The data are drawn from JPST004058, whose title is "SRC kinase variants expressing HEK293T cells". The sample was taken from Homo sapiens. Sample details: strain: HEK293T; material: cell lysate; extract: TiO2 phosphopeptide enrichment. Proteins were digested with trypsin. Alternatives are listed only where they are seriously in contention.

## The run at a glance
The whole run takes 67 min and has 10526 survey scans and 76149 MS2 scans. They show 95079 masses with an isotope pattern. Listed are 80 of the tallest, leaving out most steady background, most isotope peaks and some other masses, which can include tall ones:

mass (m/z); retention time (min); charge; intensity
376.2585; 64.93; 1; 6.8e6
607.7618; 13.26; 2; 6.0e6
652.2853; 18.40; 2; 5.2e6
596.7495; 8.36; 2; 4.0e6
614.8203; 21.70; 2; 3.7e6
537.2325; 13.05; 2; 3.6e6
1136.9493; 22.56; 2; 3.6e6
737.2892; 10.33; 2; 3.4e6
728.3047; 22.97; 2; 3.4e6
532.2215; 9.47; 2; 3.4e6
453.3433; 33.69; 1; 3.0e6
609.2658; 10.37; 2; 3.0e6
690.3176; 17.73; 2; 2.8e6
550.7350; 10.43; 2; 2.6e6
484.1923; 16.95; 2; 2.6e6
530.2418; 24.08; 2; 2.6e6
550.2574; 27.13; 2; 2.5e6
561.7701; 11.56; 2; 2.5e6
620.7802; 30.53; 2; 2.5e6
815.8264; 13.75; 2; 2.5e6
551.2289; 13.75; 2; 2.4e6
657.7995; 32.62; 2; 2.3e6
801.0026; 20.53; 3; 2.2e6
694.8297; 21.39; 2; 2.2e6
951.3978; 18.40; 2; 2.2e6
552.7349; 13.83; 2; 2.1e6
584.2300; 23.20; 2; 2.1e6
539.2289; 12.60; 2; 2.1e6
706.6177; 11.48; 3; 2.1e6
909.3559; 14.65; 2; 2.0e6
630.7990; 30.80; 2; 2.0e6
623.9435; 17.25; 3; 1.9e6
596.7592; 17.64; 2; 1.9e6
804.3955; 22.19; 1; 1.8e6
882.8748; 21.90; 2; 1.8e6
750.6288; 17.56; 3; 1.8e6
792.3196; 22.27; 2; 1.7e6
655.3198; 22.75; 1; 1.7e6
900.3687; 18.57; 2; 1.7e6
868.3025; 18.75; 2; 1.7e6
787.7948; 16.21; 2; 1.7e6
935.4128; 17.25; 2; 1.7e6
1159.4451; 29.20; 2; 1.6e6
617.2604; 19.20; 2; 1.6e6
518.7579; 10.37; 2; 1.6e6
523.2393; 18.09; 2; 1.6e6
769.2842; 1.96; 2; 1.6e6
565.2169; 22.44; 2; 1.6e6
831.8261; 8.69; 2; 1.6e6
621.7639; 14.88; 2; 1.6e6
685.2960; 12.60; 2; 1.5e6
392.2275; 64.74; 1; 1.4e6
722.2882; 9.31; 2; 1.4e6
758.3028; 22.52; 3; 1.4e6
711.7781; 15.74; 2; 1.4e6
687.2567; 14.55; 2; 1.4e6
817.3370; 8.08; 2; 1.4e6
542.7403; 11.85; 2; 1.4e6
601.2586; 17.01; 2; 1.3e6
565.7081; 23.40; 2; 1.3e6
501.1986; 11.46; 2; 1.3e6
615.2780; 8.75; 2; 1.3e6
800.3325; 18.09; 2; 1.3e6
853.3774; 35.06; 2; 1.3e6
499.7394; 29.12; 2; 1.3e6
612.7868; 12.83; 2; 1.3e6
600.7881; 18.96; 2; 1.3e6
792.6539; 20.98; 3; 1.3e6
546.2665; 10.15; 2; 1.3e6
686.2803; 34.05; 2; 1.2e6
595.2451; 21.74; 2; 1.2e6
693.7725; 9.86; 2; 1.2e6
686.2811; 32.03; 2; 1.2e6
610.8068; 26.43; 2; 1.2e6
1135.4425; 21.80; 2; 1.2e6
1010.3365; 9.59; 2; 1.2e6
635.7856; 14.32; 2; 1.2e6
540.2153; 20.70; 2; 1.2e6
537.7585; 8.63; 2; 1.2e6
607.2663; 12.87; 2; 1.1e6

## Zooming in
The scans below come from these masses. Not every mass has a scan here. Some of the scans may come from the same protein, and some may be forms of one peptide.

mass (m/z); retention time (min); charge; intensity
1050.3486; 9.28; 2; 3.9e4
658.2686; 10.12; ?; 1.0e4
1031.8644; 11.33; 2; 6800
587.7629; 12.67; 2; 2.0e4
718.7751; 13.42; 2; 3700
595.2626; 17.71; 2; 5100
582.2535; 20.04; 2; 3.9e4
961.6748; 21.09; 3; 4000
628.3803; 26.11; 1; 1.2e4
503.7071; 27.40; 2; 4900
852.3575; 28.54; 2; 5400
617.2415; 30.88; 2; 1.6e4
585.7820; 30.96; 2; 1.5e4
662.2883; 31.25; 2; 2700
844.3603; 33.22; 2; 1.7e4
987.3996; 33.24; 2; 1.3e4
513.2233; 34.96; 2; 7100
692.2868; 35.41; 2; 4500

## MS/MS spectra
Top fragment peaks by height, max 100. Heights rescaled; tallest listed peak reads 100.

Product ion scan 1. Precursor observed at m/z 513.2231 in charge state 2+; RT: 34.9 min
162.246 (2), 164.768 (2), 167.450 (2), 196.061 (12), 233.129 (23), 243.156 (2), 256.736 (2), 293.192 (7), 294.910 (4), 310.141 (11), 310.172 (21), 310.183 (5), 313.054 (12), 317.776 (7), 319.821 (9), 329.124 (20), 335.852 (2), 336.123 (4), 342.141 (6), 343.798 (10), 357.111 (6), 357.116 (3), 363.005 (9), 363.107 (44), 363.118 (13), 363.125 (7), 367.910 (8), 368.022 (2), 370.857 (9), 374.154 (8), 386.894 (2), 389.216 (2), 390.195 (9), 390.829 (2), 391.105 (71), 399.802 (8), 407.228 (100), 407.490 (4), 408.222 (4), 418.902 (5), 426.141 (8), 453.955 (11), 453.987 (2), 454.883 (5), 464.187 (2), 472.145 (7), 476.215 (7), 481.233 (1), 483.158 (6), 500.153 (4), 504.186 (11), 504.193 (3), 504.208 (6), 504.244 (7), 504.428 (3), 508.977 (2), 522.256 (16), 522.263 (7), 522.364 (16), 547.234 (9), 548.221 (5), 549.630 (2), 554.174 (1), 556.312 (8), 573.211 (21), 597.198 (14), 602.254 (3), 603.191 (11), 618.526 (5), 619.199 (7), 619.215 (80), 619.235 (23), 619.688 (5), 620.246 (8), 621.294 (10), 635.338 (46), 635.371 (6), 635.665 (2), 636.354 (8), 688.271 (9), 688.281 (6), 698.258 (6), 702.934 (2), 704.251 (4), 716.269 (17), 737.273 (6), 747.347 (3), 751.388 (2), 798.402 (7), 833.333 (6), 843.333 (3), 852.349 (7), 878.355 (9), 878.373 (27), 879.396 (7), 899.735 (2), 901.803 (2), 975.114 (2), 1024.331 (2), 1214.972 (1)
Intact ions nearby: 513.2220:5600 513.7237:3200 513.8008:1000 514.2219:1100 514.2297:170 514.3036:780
Fragment annotation: y2+ at 310.172 | y3+ at 407.228 | y4+ at 522.256 | y5+ at 635.338 | y6+ at 878.373 | b2+ at 391.105 | b3+ at 504.186 | b4+ at 619.215 | b5+ at 716.269 | y3-H2O+ at 389.216 | y4-H2O+ at 504.244 | b5-H2O+ at 698.258 | a2+ at 363.107 | a5+ at 688.271 | parent-H2O++ at 504.208 | internal Y[+79.9663]ID at 472.145
Best hit: FY[+79.9663]IDPYK (firm)

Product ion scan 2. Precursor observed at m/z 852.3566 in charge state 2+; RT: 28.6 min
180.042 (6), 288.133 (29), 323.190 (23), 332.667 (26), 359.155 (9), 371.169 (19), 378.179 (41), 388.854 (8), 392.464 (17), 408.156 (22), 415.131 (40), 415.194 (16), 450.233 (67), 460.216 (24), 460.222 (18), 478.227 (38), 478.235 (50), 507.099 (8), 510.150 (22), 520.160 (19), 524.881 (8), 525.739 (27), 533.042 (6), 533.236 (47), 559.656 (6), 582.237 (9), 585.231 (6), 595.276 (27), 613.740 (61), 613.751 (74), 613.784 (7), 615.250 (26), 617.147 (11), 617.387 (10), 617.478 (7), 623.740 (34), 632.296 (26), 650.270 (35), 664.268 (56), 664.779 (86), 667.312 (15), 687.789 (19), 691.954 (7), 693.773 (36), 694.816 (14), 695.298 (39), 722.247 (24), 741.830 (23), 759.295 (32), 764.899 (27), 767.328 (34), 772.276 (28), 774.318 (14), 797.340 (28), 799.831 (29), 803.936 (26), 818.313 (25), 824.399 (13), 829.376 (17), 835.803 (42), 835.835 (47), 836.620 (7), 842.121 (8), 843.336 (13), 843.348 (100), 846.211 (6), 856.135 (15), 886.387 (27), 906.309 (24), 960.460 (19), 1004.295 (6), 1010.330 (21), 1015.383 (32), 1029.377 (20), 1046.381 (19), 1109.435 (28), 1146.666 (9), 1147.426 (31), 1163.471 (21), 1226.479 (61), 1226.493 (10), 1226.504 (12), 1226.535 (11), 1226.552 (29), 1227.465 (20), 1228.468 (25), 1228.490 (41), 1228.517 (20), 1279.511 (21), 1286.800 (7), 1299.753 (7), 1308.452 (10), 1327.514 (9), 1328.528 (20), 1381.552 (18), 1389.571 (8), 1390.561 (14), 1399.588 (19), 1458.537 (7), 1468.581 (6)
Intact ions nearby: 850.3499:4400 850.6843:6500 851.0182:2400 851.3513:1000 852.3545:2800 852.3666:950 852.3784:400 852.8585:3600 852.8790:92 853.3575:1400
Fragment annotation: y5+ at 595.276 | y7+ at 829.376 | y7++ at 415.194 | y10+ at 1226.479 | y10++ at 613.740 | y11++ at 664.268 | b5+ at 478.227 | b7+ at 818.313 | b10+ at 1109.435 | b3-H2O+ at 288.133 | b5-H2O+ at 460.222 | a5+ at 450.233 | parent-H2O++ at 843.348
Best hit: ASFATPY[+79.9663]GYAM[+15.9949]ETAK (good)

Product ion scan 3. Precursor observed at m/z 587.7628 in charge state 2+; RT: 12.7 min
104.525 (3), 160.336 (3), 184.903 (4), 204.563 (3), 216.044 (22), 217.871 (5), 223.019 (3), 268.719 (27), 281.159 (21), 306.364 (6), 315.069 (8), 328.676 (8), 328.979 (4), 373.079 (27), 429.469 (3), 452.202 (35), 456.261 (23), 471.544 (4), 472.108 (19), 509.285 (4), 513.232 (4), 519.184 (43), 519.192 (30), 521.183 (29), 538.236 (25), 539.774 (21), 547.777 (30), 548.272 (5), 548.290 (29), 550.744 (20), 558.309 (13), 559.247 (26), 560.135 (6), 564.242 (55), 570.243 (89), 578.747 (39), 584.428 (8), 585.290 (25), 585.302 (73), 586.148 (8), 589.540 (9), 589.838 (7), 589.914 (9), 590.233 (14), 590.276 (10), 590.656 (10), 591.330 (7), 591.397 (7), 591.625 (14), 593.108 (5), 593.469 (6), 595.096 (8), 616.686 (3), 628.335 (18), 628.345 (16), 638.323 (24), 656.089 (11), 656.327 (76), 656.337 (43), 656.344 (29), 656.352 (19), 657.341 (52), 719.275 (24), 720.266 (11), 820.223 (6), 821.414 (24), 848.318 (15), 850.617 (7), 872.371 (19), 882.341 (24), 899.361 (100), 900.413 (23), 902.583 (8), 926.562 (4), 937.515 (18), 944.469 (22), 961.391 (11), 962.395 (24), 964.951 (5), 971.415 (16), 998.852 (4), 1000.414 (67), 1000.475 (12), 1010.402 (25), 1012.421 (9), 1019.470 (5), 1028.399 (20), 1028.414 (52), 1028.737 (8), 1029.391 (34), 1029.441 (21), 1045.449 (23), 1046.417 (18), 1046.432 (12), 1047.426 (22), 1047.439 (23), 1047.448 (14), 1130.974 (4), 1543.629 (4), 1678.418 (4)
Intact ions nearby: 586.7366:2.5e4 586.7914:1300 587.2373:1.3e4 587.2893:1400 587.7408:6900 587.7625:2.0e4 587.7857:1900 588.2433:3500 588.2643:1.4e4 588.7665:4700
Fragment annotation: y3+ at 519.184 | y4+ at 590.233 | y5+ at 719.275 | y6+ at 848.318 | y7+ at 961.391 | y8++ at 559.247 | b4+ at 456.261 | b5+ at 585.302 | b6+ at 656.337 | b6++ at 328.676 | b7+ at 899.361 | b8+ at 1028.414 | y8-NH3++ at 550.744 | b6-H2O+ at 638.323 | b7-NH3+ at 882.341 | b8-H2O+ at 1010.402 | a6+ at 628.345 | a8+ at 1000.414 | parent-H2O++ at 578.747 | Imm-Y(ph) at 216.044
Best hit: GRLEEAY[+79.9663]EK (firm)

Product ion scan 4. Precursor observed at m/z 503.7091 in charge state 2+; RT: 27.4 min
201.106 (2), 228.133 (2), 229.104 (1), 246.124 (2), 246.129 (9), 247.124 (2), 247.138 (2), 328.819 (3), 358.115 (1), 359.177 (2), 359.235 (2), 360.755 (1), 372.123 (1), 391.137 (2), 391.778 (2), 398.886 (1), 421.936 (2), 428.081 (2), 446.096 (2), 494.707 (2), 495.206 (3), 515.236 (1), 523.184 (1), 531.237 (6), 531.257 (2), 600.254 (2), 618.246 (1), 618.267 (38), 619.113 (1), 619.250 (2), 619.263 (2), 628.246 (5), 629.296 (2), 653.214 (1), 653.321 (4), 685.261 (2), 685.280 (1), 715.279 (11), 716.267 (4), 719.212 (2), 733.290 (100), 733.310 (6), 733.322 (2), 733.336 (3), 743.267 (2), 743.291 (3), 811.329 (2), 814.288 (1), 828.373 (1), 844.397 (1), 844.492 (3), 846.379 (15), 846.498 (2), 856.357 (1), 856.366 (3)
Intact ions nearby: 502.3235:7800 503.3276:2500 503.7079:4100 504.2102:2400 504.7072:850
Fragment annotation: y3+ at 531.237 | y4+ at 618.267 | y5+ at 733.290 | y6+ at 846.379 | b5+ at 719.212 | y4-H2O+ at 600.254 | y5-H2O+ at 715.279 | y5-NH3+ at 716.267 | y6-H2O+ at 828.373 | b6-H2O+ at 814.288 | a2+ at 246.129 | parent-H2O++ at 494.707 | internal DSY[+79.9663] at 446.096
Best hit: C[+57.0215]LDSY[+79.9663]LR (firm)

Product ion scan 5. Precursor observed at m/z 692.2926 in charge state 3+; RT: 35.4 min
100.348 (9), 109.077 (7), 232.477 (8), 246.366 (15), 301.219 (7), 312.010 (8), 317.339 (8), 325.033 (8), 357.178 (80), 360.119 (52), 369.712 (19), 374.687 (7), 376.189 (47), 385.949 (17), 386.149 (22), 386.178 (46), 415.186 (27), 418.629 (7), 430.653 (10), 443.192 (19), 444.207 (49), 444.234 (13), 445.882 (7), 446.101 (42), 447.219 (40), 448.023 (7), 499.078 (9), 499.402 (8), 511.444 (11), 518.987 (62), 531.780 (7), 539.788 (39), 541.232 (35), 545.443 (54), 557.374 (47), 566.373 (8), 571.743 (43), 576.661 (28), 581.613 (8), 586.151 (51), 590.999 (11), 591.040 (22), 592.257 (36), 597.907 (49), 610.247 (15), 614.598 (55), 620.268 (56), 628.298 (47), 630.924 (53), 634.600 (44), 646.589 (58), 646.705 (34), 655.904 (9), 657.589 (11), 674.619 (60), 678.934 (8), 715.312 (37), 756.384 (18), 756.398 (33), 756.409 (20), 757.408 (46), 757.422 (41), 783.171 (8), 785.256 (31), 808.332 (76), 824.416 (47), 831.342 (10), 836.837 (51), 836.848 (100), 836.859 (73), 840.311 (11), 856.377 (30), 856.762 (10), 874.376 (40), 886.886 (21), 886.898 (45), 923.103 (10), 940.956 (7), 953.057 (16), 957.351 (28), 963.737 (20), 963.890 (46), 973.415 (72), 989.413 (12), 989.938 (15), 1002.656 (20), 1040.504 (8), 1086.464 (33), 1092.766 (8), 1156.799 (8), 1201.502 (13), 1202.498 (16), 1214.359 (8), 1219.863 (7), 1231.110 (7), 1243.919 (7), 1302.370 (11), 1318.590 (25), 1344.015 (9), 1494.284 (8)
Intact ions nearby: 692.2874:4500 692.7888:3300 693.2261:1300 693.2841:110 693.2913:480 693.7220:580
Fragment annotation: y6+ at 756.409 | y8+ at 1086.464 | y9+ at 1201.502 | y11++ at 715.312 | y13++ at 808.332 | y14++ at 836.848 | y16+++ at 620.268 | y17++ at 973.415 | b9+ at 874.376 | b10+ at 989.413 | b9-H2O+ at 856.377 | y9+ M+1 at 1202.498
Best hit: ESSVGGEDLDSY[+79.9663]PDFLHK (good)

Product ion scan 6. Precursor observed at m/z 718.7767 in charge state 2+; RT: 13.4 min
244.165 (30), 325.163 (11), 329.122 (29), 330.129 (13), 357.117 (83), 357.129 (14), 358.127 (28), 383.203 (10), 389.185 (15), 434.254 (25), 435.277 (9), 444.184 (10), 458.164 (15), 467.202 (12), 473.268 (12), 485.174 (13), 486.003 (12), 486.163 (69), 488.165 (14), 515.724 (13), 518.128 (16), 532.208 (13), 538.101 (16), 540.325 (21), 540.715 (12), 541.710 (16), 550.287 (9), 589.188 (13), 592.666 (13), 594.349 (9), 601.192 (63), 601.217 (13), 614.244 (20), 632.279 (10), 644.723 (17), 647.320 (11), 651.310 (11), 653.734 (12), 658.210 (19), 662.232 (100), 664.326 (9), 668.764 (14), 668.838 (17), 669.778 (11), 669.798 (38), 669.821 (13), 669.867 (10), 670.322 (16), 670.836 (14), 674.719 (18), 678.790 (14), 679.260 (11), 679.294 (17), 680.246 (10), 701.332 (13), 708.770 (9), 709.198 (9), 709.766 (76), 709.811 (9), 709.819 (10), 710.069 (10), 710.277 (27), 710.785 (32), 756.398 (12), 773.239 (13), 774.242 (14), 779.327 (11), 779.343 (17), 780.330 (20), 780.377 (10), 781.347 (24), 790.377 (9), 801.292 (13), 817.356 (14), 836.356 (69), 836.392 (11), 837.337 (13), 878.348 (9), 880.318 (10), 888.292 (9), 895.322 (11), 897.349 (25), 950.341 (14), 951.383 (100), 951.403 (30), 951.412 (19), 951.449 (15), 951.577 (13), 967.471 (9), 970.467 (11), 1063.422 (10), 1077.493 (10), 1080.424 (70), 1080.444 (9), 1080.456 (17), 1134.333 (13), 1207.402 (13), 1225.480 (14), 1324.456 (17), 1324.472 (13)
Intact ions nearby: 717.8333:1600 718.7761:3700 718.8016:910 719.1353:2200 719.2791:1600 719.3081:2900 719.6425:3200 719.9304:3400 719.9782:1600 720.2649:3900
Fragment annotation: y3+ at 434.254 | y7+ at 836.356 | y8+ at 951.383 | y9+ at 1080.424 | y9++ at 540.715 | y10++ at 662.232 | b2+ at 357.117 | b3+ at 486.163 | b4+ at 601.192 | b5+ at 658.210 | b6+ at 773.239 | b9+ at 1134.333 | y9-NH3++ at 532.208 | a2+ at 329.122 | a3+ at 458.164 | parent-H3PO4++ at 669.778 | parent-H2O++ at 709.766
Best hit: IY[+79.9663]EDGDDDMKR (firm)

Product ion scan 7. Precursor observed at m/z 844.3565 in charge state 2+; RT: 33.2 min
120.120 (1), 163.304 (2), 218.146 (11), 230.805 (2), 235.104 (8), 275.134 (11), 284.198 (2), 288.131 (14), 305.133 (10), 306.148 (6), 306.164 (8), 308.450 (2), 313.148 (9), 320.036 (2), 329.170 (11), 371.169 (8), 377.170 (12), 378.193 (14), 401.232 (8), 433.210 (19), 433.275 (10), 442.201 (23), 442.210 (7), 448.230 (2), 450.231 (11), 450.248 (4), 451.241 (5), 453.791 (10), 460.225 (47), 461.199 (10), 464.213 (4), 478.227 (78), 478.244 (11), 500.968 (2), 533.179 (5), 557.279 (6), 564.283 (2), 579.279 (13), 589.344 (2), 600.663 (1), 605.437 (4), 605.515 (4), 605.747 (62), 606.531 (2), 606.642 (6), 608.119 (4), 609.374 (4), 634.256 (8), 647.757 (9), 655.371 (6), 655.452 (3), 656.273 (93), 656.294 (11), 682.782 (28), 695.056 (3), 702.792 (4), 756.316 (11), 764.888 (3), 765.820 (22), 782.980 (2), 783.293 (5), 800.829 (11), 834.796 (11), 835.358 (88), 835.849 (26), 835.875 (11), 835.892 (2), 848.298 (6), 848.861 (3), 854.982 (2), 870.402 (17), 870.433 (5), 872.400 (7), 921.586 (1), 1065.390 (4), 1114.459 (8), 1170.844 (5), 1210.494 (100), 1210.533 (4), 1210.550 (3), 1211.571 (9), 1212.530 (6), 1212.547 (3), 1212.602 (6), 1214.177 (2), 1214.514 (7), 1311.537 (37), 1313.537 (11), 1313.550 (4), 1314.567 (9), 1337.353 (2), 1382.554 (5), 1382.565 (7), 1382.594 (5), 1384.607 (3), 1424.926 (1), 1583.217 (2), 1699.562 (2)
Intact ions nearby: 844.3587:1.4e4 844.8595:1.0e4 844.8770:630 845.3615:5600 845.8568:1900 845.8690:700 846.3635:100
Relative to scan 2, this peptide measures about 16.00 Da lighter. The peaks in common include that scan's b5+. Moved by the same mass, divided by the ion's charge: that scan's y5+ to 579.279, y10+ to 1210.494, y10++ to 605.747, y11++ to 656.273.
Fragment annotation: y2+ at 218.146 | y5+ at 579.279 | y8+ at 870.402 | y10+ at 1210.494 | y10++ at 605.747 | y11+ at 1311.537 | y11++ at 656.273 | y12+ at 1382.565 | b3+ at 306.148 | b5+ at 478.227 | y11-NH3++ at 647.757 | y12-H2O++ at 682.782 | y13-H2O++ at 756.316 | b3-H2O+ at 288.131 | b5-H2O+ at 460.225 | b6-H2O+ at 557.279 | parent-H2O++ at 835.358 | parent-NH3++ at 835.849
Best hit: ASFATPY[+79.9663]GYAMETAK (good)

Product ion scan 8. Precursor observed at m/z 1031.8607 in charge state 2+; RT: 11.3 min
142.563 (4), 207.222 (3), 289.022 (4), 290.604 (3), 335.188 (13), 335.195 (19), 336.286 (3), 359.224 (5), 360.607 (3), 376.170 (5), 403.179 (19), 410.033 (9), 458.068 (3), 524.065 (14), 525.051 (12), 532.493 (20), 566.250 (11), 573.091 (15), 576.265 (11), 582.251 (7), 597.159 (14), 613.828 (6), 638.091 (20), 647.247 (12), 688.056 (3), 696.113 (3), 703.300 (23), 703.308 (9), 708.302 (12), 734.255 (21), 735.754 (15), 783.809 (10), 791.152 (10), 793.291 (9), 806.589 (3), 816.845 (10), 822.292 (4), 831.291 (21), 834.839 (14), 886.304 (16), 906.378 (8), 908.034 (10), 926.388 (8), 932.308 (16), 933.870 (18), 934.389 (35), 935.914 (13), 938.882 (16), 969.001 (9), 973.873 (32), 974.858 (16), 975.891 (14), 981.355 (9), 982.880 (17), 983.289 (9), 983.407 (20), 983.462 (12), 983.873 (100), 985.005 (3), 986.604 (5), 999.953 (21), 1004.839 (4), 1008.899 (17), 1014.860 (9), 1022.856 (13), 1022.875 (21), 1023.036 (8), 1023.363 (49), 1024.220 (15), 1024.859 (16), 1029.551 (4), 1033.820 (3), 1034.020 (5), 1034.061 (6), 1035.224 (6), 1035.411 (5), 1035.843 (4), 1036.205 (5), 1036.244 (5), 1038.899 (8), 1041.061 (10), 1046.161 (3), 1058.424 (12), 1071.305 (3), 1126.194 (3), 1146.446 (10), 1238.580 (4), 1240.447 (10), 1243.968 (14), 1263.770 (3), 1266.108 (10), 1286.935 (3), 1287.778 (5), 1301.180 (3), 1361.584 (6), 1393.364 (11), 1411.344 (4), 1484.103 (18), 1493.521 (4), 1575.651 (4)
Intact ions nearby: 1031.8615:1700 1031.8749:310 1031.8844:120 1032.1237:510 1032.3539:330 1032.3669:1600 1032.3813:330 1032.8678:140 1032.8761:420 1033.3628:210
Fragment annotation: y3+ at 335.195 | y6+ at 708.302 | b4+ at 403.179 | b5+ at 566.250 | b6+ at 703.308 | b9+ at 934.389 | parent-H3PO4++ at 982.880 | parent-H2O++ at 1022.856 | parent-NH3++ at 1023.363
Best hit: VTSDYHSGSS[+79.9663]SS[+79.9663]DEETSK (speculative); else VTSDYHSGSSS[+79.9663]S[+79.9663]DEETSK (speculative); else VTSDYHS[+79.9663]GSSSS[+79.9663]DEETSK (speculative); else VTSDYHSGSS[+79.9663]S[+79.9663]SDEETSK (speculative)
These differ only in where the modification sits.

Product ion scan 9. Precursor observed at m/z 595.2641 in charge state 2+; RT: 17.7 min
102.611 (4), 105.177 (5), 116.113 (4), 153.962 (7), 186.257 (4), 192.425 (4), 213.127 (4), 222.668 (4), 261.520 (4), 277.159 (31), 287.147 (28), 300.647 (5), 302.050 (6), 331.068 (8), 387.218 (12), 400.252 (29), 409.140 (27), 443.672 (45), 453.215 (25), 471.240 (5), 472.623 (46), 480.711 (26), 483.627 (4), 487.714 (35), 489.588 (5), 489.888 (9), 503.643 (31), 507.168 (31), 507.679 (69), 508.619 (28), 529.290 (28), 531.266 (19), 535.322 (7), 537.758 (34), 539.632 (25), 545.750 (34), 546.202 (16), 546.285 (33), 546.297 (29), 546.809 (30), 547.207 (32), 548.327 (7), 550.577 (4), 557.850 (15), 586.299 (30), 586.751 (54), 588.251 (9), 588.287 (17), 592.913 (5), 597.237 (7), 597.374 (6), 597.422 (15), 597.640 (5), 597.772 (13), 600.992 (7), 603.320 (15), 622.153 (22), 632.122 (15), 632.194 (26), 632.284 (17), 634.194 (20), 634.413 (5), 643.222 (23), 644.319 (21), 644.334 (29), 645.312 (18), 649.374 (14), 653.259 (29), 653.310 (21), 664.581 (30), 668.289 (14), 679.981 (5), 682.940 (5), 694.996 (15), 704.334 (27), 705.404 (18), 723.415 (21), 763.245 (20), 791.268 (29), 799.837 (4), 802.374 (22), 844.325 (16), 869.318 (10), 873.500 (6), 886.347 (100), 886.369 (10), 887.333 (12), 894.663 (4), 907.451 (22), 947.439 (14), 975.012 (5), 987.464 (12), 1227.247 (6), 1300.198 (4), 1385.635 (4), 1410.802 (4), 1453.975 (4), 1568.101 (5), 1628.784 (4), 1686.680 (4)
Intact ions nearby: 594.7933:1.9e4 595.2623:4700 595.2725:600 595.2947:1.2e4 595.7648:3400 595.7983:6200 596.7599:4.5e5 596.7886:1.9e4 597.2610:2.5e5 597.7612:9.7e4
Fragment annotation: y3+ at 546.202 | y6+ at 886.347 | y6++ at 443.672 | b4+ at 529.290 | b5+ at 644.319 | b6+ at 887.333 | y4-H2O+ at 643.222 | b2-NH3+ at 287.147 | b6-H2O+ at 869.318 | parent-NH3++ at 586.751
Best hit: FRPQDY[+79.9663]QR (good)

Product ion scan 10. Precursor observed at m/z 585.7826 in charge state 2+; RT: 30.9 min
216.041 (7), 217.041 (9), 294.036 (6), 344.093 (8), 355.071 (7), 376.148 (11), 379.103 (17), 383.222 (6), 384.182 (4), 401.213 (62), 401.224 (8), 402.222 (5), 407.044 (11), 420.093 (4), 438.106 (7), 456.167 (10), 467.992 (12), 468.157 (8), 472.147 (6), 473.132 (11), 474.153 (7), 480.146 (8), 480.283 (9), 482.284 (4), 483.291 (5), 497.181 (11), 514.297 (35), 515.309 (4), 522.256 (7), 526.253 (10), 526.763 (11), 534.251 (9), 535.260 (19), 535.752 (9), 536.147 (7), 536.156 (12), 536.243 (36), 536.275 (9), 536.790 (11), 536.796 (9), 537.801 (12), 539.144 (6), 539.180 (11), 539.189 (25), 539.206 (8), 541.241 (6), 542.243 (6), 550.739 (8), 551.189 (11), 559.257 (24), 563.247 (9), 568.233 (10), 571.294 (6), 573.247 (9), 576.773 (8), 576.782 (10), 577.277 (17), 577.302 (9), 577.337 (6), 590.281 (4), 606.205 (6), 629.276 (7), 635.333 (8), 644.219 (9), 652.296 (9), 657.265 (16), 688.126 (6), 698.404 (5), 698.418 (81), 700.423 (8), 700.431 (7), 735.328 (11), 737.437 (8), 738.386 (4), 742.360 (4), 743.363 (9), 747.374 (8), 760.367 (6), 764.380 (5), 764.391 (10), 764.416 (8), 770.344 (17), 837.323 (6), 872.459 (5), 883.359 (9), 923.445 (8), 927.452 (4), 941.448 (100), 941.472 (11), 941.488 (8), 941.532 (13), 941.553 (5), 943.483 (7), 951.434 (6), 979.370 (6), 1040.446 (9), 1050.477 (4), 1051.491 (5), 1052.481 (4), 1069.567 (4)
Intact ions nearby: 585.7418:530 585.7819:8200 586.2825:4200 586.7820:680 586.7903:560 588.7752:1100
Fragment annotation: y3+ at 401.213 | y4+ at 514.297 | y6+ at 698.418 | y7+ at 941.448 | y8++ at 535.260 | b5+ at 657.265 | b6+ at 770.344 | y7-H2O+ at 923.445 | y8-H2O+ at 1051.491 | y8-NH3+ at 1052.481 | y8-H2O++ at 526.253 | parent-H3PO4++ at 536.790 | parent-H2O++ at 576.773 | internal Y[+79.9663]LAL at 541.241 | Imm-Y(ph) at 216.041
Best hit: TQY[+79.9663]LALPER (firm)

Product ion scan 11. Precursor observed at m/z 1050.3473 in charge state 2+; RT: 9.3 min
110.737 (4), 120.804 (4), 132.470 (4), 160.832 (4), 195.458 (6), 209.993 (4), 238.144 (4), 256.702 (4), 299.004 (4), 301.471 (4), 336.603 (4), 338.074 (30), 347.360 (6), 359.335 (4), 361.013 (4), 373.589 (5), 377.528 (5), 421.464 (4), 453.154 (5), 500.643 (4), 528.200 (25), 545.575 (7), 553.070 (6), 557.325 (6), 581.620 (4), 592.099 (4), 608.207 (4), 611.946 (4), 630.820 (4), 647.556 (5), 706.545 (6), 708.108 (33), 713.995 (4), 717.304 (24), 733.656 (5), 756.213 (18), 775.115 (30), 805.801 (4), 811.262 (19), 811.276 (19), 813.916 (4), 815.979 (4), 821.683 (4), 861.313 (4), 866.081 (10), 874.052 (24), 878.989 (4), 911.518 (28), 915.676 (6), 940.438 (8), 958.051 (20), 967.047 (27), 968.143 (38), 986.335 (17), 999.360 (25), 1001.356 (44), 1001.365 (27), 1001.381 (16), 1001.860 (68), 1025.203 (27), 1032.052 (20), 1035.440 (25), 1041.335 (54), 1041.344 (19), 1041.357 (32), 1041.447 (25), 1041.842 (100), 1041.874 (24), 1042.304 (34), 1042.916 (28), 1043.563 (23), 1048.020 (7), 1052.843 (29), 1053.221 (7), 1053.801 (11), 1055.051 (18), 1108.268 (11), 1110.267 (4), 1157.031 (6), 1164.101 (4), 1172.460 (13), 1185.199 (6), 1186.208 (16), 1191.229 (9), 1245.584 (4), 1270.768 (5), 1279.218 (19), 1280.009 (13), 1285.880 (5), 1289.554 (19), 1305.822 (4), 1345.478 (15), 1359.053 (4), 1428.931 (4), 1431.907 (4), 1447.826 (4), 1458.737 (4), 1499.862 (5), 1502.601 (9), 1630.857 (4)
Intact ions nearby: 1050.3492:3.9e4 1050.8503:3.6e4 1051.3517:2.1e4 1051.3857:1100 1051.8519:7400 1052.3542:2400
Fragment annotation: -
Best hit: none found

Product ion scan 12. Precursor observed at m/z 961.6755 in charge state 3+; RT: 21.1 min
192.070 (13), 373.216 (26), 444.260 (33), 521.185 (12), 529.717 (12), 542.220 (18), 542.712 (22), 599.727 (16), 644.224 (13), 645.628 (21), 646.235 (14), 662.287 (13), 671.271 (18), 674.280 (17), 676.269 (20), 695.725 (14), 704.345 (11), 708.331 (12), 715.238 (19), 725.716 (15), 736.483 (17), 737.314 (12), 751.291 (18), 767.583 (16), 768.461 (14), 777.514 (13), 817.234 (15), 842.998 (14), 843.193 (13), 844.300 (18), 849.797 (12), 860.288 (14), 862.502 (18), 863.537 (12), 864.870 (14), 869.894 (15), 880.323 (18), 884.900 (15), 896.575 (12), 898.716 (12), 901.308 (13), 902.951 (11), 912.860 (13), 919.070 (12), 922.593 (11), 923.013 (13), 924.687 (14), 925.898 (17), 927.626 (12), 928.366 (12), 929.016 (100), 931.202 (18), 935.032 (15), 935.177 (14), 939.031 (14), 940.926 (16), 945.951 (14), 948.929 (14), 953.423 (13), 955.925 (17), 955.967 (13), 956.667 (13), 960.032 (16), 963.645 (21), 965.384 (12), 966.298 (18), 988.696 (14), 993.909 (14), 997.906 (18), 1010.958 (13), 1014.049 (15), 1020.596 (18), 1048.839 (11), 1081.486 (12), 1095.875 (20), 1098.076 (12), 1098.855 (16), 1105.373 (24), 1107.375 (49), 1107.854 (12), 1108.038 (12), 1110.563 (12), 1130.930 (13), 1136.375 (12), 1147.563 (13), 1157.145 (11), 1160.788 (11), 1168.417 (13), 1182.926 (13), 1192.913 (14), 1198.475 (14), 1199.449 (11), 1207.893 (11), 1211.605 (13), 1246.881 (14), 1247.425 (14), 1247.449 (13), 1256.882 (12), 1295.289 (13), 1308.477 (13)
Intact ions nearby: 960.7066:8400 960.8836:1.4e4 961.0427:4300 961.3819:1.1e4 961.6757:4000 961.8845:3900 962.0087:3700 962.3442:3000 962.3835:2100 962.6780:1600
Fragment annotation: y3+ at 373.216 | y4+ at 444.260 | y6+ at 704.345 | b9+ at 1168.417 | y15-NH3++ at 849.797 | b21-H2O++ at 1246.881 | parent-H3PO4+++ at 929.016
Best hit: T[+79.9663]C[+57.0215]EERPAEDGS[+79.9663]DEEDPDSMEAPTR (speculative); else TC[+57.0215]EERPAEDGS[+79.9663]DEEDPDS[+79.9663]MEAPTR (speculative); else T[+79.9663]C[+57.0215]EERPAEDGSDEEDPDS[+79.9663]MEAPTR (speculative)
These differ only in where the modification sits.

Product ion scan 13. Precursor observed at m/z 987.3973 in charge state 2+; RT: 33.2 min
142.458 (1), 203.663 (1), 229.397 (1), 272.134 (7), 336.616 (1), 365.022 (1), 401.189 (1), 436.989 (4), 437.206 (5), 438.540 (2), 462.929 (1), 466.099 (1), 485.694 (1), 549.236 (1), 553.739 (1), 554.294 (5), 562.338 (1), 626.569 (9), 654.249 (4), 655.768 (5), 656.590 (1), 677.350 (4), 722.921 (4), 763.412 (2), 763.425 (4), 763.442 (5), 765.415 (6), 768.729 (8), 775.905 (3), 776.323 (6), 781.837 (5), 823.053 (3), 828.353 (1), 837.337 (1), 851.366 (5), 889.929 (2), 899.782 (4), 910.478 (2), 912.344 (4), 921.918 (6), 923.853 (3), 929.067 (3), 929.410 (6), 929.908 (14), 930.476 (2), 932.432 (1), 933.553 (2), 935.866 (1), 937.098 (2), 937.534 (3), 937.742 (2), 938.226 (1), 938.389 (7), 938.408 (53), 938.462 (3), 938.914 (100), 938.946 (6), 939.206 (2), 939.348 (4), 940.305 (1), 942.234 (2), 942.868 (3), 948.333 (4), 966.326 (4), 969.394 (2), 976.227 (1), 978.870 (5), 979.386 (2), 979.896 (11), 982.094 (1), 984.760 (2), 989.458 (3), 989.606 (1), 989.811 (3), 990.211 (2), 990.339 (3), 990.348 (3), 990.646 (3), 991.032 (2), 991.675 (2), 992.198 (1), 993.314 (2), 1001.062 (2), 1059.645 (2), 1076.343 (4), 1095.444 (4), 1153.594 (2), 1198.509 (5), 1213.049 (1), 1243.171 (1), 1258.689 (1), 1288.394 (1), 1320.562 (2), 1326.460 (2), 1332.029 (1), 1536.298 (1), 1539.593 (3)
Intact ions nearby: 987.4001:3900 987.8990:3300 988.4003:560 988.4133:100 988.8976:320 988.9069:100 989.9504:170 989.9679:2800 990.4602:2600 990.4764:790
Fragment annotation: y7+ at 763.425 | y8+ at 910.478 | y10+ at 1153.594 | y11+ at 1320.562 | b2+ at 272.134 | b8-H3PO4+ at 966.326 | parent-H3PO4++ at 938.408 | parent-NH3++ at 978.870 | parent-H3PO4++ M+1 at 938.914
Best hit: RDS[+79.9663]QSS[+79.9663]NEFLTISDSK (tentative); else RDSQS[+79.9663]S[+79.9663]NEFLTISDSK (tentative); else RDS[+79.9663]QS[+79.9663]SNEFLTISDSK (speculative)
These differ only in where the modification sits.

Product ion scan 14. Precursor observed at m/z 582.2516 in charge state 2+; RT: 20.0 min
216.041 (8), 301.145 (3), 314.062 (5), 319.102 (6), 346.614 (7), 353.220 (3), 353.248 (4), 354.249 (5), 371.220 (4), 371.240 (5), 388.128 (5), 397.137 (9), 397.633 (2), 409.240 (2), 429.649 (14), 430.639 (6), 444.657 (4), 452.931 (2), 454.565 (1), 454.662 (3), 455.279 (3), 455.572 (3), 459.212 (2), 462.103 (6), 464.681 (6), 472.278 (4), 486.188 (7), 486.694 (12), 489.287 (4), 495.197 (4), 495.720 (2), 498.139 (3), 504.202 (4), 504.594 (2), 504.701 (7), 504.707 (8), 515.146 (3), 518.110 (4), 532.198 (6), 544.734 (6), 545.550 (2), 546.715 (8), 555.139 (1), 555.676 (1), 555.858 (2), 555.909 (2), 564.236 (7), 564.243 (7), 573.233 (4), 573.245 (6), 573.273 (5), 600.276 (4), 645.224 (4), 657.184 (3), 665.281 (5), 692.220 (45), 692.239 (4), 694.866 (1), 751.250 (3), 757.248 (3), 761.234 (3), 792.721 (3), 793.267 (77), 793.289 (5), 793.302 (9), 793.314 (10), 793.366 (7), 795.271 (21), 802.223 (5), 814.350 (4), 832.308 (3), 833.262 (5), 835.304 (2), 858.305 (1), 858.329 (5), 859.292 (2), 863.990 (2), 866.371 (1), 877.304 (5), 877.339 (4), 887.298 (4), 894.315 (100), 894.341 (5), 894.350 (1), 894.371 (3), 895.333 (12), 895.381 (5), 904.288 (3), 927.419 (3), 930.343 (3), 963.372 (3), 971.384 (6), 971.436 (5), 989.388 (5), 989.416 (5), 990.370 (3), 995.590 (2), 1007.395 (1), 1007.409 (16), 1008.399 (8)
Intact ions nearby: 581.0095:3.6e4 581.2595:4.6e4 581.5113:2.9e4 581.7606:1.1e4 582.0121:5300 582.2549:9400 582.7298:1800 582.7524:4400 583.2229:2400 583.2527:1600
Fragment annotation: y4+ at 692.220 | y4++ at 346.614 | y5+ at 793.267 | y5++ at 397.137 | y6+ at 894.315 | y7+ at 1007.395 | y7++ at 504.202 | b5+ at 472.278 | b8+ at 989.388 | y5-H2O++ at 388.128 | y7-NH3+ at 990.370 | y7-H2O++ at 495.197 | y8-H2O++ at 544.734 | b4-H2O+ at 353.220 | parent-H2O++ at 573.245 | internal C[+57.0215]Y[+79.9663]N at 518.110 | Imm-Y(ph) at 216.041
Best hit: GVLTTC[+57.0215]Y[+79.9663]NR (firm)

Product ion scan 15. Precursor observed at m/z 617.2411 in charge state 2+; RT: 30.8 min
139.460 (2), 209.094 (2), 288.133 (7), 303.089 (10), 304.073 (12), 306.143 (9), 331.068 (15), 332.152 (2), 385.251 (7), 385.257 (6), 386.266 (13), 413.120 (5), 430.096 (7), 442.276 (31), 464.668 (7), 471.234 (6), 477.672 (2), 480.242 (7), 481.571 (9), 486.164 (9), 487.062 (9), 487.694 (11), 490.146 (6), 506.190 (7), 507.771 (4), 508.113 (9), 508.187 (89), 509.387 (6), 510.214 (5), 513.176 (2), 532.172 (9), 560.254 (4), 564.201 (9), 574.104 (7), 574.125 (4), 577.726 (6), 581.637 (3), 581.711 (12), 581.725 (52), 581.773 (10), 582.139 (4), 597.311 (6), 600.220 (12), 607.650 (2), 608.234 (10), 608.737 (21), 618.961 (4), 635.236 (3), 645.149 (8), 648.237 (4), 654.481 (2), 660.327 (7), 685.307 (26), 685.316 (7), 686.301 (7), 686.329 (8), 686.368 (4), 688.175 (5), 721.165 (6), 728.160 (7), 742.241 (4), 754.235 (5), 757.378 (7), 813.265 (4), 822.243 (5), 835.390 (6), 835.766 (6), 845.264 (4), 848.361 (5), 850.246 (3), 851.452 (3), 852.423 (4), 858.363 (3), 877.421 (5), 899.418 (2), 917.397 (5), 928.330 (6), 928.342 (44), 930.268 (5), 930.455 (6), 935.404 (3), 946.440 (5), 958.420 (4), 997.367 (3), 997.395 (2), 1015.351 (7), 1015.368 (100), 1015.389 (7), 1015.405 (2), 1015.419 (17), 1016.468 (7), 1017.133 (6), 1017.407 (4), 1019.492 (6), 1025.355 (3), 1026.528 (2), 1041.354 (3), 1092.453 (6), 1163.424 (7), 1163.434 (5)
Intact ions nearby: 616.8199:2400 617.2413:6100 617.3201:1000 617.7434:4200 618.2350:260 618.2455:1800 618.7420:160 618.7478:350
Fragment annotation: y3+ at 385.257 | y4+ at 442.276 | y5+ at 685.307 | y6+ at 928.342 | y6++ at 464.668 | y7+ at 1015.368 | y7++ at 508.187 | y8++ at 581.725 | b3+ at 306.143 | y7-H2O+ at 997.367 | b3-H2O+ at 288.133 | b8-H2O+ at 1041.354 | parent-H2O++ at 608.234 | parent-NH3++ at 608.737 | internal SY[+79.9663] at 331.068 | internal FSY[+79.9663]Y[+79.9663] at 721.165
Best hit: AFSY[+79.9663]Y[+79.9663]GPLR (firm)

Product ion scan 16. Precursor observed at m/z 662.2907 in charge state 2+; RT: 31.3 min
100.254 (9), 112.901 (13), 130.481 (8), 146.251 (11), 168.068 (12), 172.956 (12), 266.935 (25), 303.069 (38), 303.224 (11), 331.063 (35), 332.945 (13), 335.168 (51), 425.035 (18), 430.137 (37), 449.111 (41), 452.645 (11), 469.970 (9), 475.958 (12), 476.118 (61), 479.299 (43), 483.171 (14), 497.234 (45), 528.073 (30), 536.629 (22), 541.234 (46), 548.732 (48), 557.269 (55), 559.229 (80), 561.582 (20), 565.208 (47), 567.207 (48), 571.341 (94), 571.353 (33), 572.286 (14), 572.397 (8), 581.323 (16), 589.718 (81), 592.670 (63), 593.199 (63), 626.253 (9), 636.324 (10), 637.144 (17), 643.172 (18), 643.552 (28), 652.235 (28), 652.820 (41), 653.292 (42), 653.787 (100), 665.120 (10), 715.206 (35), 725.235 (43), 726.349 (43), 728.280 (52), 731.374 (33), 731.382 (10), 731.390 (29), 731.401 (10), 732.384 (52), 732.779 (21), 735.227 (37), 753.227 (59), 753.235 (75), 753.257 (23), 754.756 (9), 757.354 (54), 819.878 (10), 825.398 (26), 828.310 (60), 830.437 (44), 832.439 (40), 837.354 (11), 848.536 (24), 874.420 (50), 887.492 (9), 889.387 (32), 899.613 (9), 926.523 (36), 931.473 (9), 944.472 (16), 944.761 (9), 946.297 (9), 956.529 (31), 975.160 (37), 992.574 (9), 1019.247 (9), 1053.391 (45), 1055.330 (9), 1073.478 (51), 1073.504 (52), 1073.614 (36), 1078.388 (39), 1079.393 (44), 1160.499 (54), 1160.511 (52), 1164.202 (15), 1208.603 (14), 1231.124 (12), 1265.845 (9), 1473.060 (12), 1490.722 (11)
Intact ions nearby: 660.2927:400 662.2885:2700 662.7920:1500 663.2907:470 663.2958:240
Fragment annotation: y5+ at 571.341 | y6+ at 731.374 | y7+ at 830.437 | y8+ at 1073.478 | y9+ at 1160.511 | b4+ at 593.199 | b5+ at 753.235 | b8+ at 1078.388 | b3-H2O+ at 476.118 | b5-H2O+ at 735.227 | a4+ at 565.208 | a5+ at 725.235 | parent-H2O++ at 653.292 | parent-NH3++ at 653.787 | internal SY[+79.9663]V at 430.137 | b8+ M+1 at 1079.393
Best hit: YSY[+79.9663]VC[+57.0215]PDLVK (good); else Y[+79.9663]SYVC[+57.0215]PDLVK (speculative)
These differ only in where the modification sits.

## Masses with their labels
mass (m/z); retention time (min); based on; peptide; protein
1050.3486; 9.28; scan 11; unknown; -
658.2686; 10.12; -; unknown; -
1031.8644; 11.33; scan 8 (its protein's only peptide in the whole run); VTSDYHSGSS[+79.9663]SS[+79.9663]DEETSK (only a guess); BTG3, if the peptide is right (rests on one peptide)
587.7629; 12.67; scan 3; GRLEEAY[+79.9663]EK; EXOC4
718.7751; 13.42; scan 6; IY[+79.9663]EDGDDDMKR; CACYBP
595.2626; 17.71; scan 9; FRPQDY[+79.9663]QR; THTPA
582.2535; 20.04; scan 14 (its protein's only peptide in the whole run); GVLTTC[+57.0215]Y[+79.9663]NR; EIPR1 (rests on one peptide)
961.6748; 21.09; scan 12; T[+79.9663]C[+57.0215]EERPAEDGS[+79.9663]DEEDPDSMEAPTR (only a guess); WDR55, if the peptide is right
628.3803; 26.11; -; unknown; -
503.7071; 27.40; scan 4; C[+57.0215]LDSY[+79.9663]LR; ASCC2
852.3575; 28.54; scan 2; ASFATPY[+79.9663]GYAM[+15.9949]ETAK; ASMTL
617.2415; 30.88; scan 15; AFSY[+79.9663]Y[+79.9663]GPLR; SRSF7
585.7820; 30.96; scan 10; TQY[+79.9663]LALPER; DLX6 (or a close relative)
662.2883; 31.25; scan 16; YSY[+79.9663]VC[+57.0215]PDLVK (site uncertain); ACTR3
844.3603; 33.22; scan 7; ASFATPY[+79.9663]GYAMETAK; ASMTL
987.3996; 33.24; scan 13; RDS[+79.9663]QSS[+79.9663]NEFLTISDSK (site uncertain); BMP2K
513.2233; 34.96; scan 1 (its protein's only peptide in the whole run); FY[+79.9663]IDPYK; GAR1 (rests on one peptide)
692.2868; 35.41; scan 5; ESSVGGEDLDSY[+79.9663]PDFLHK; ZNF644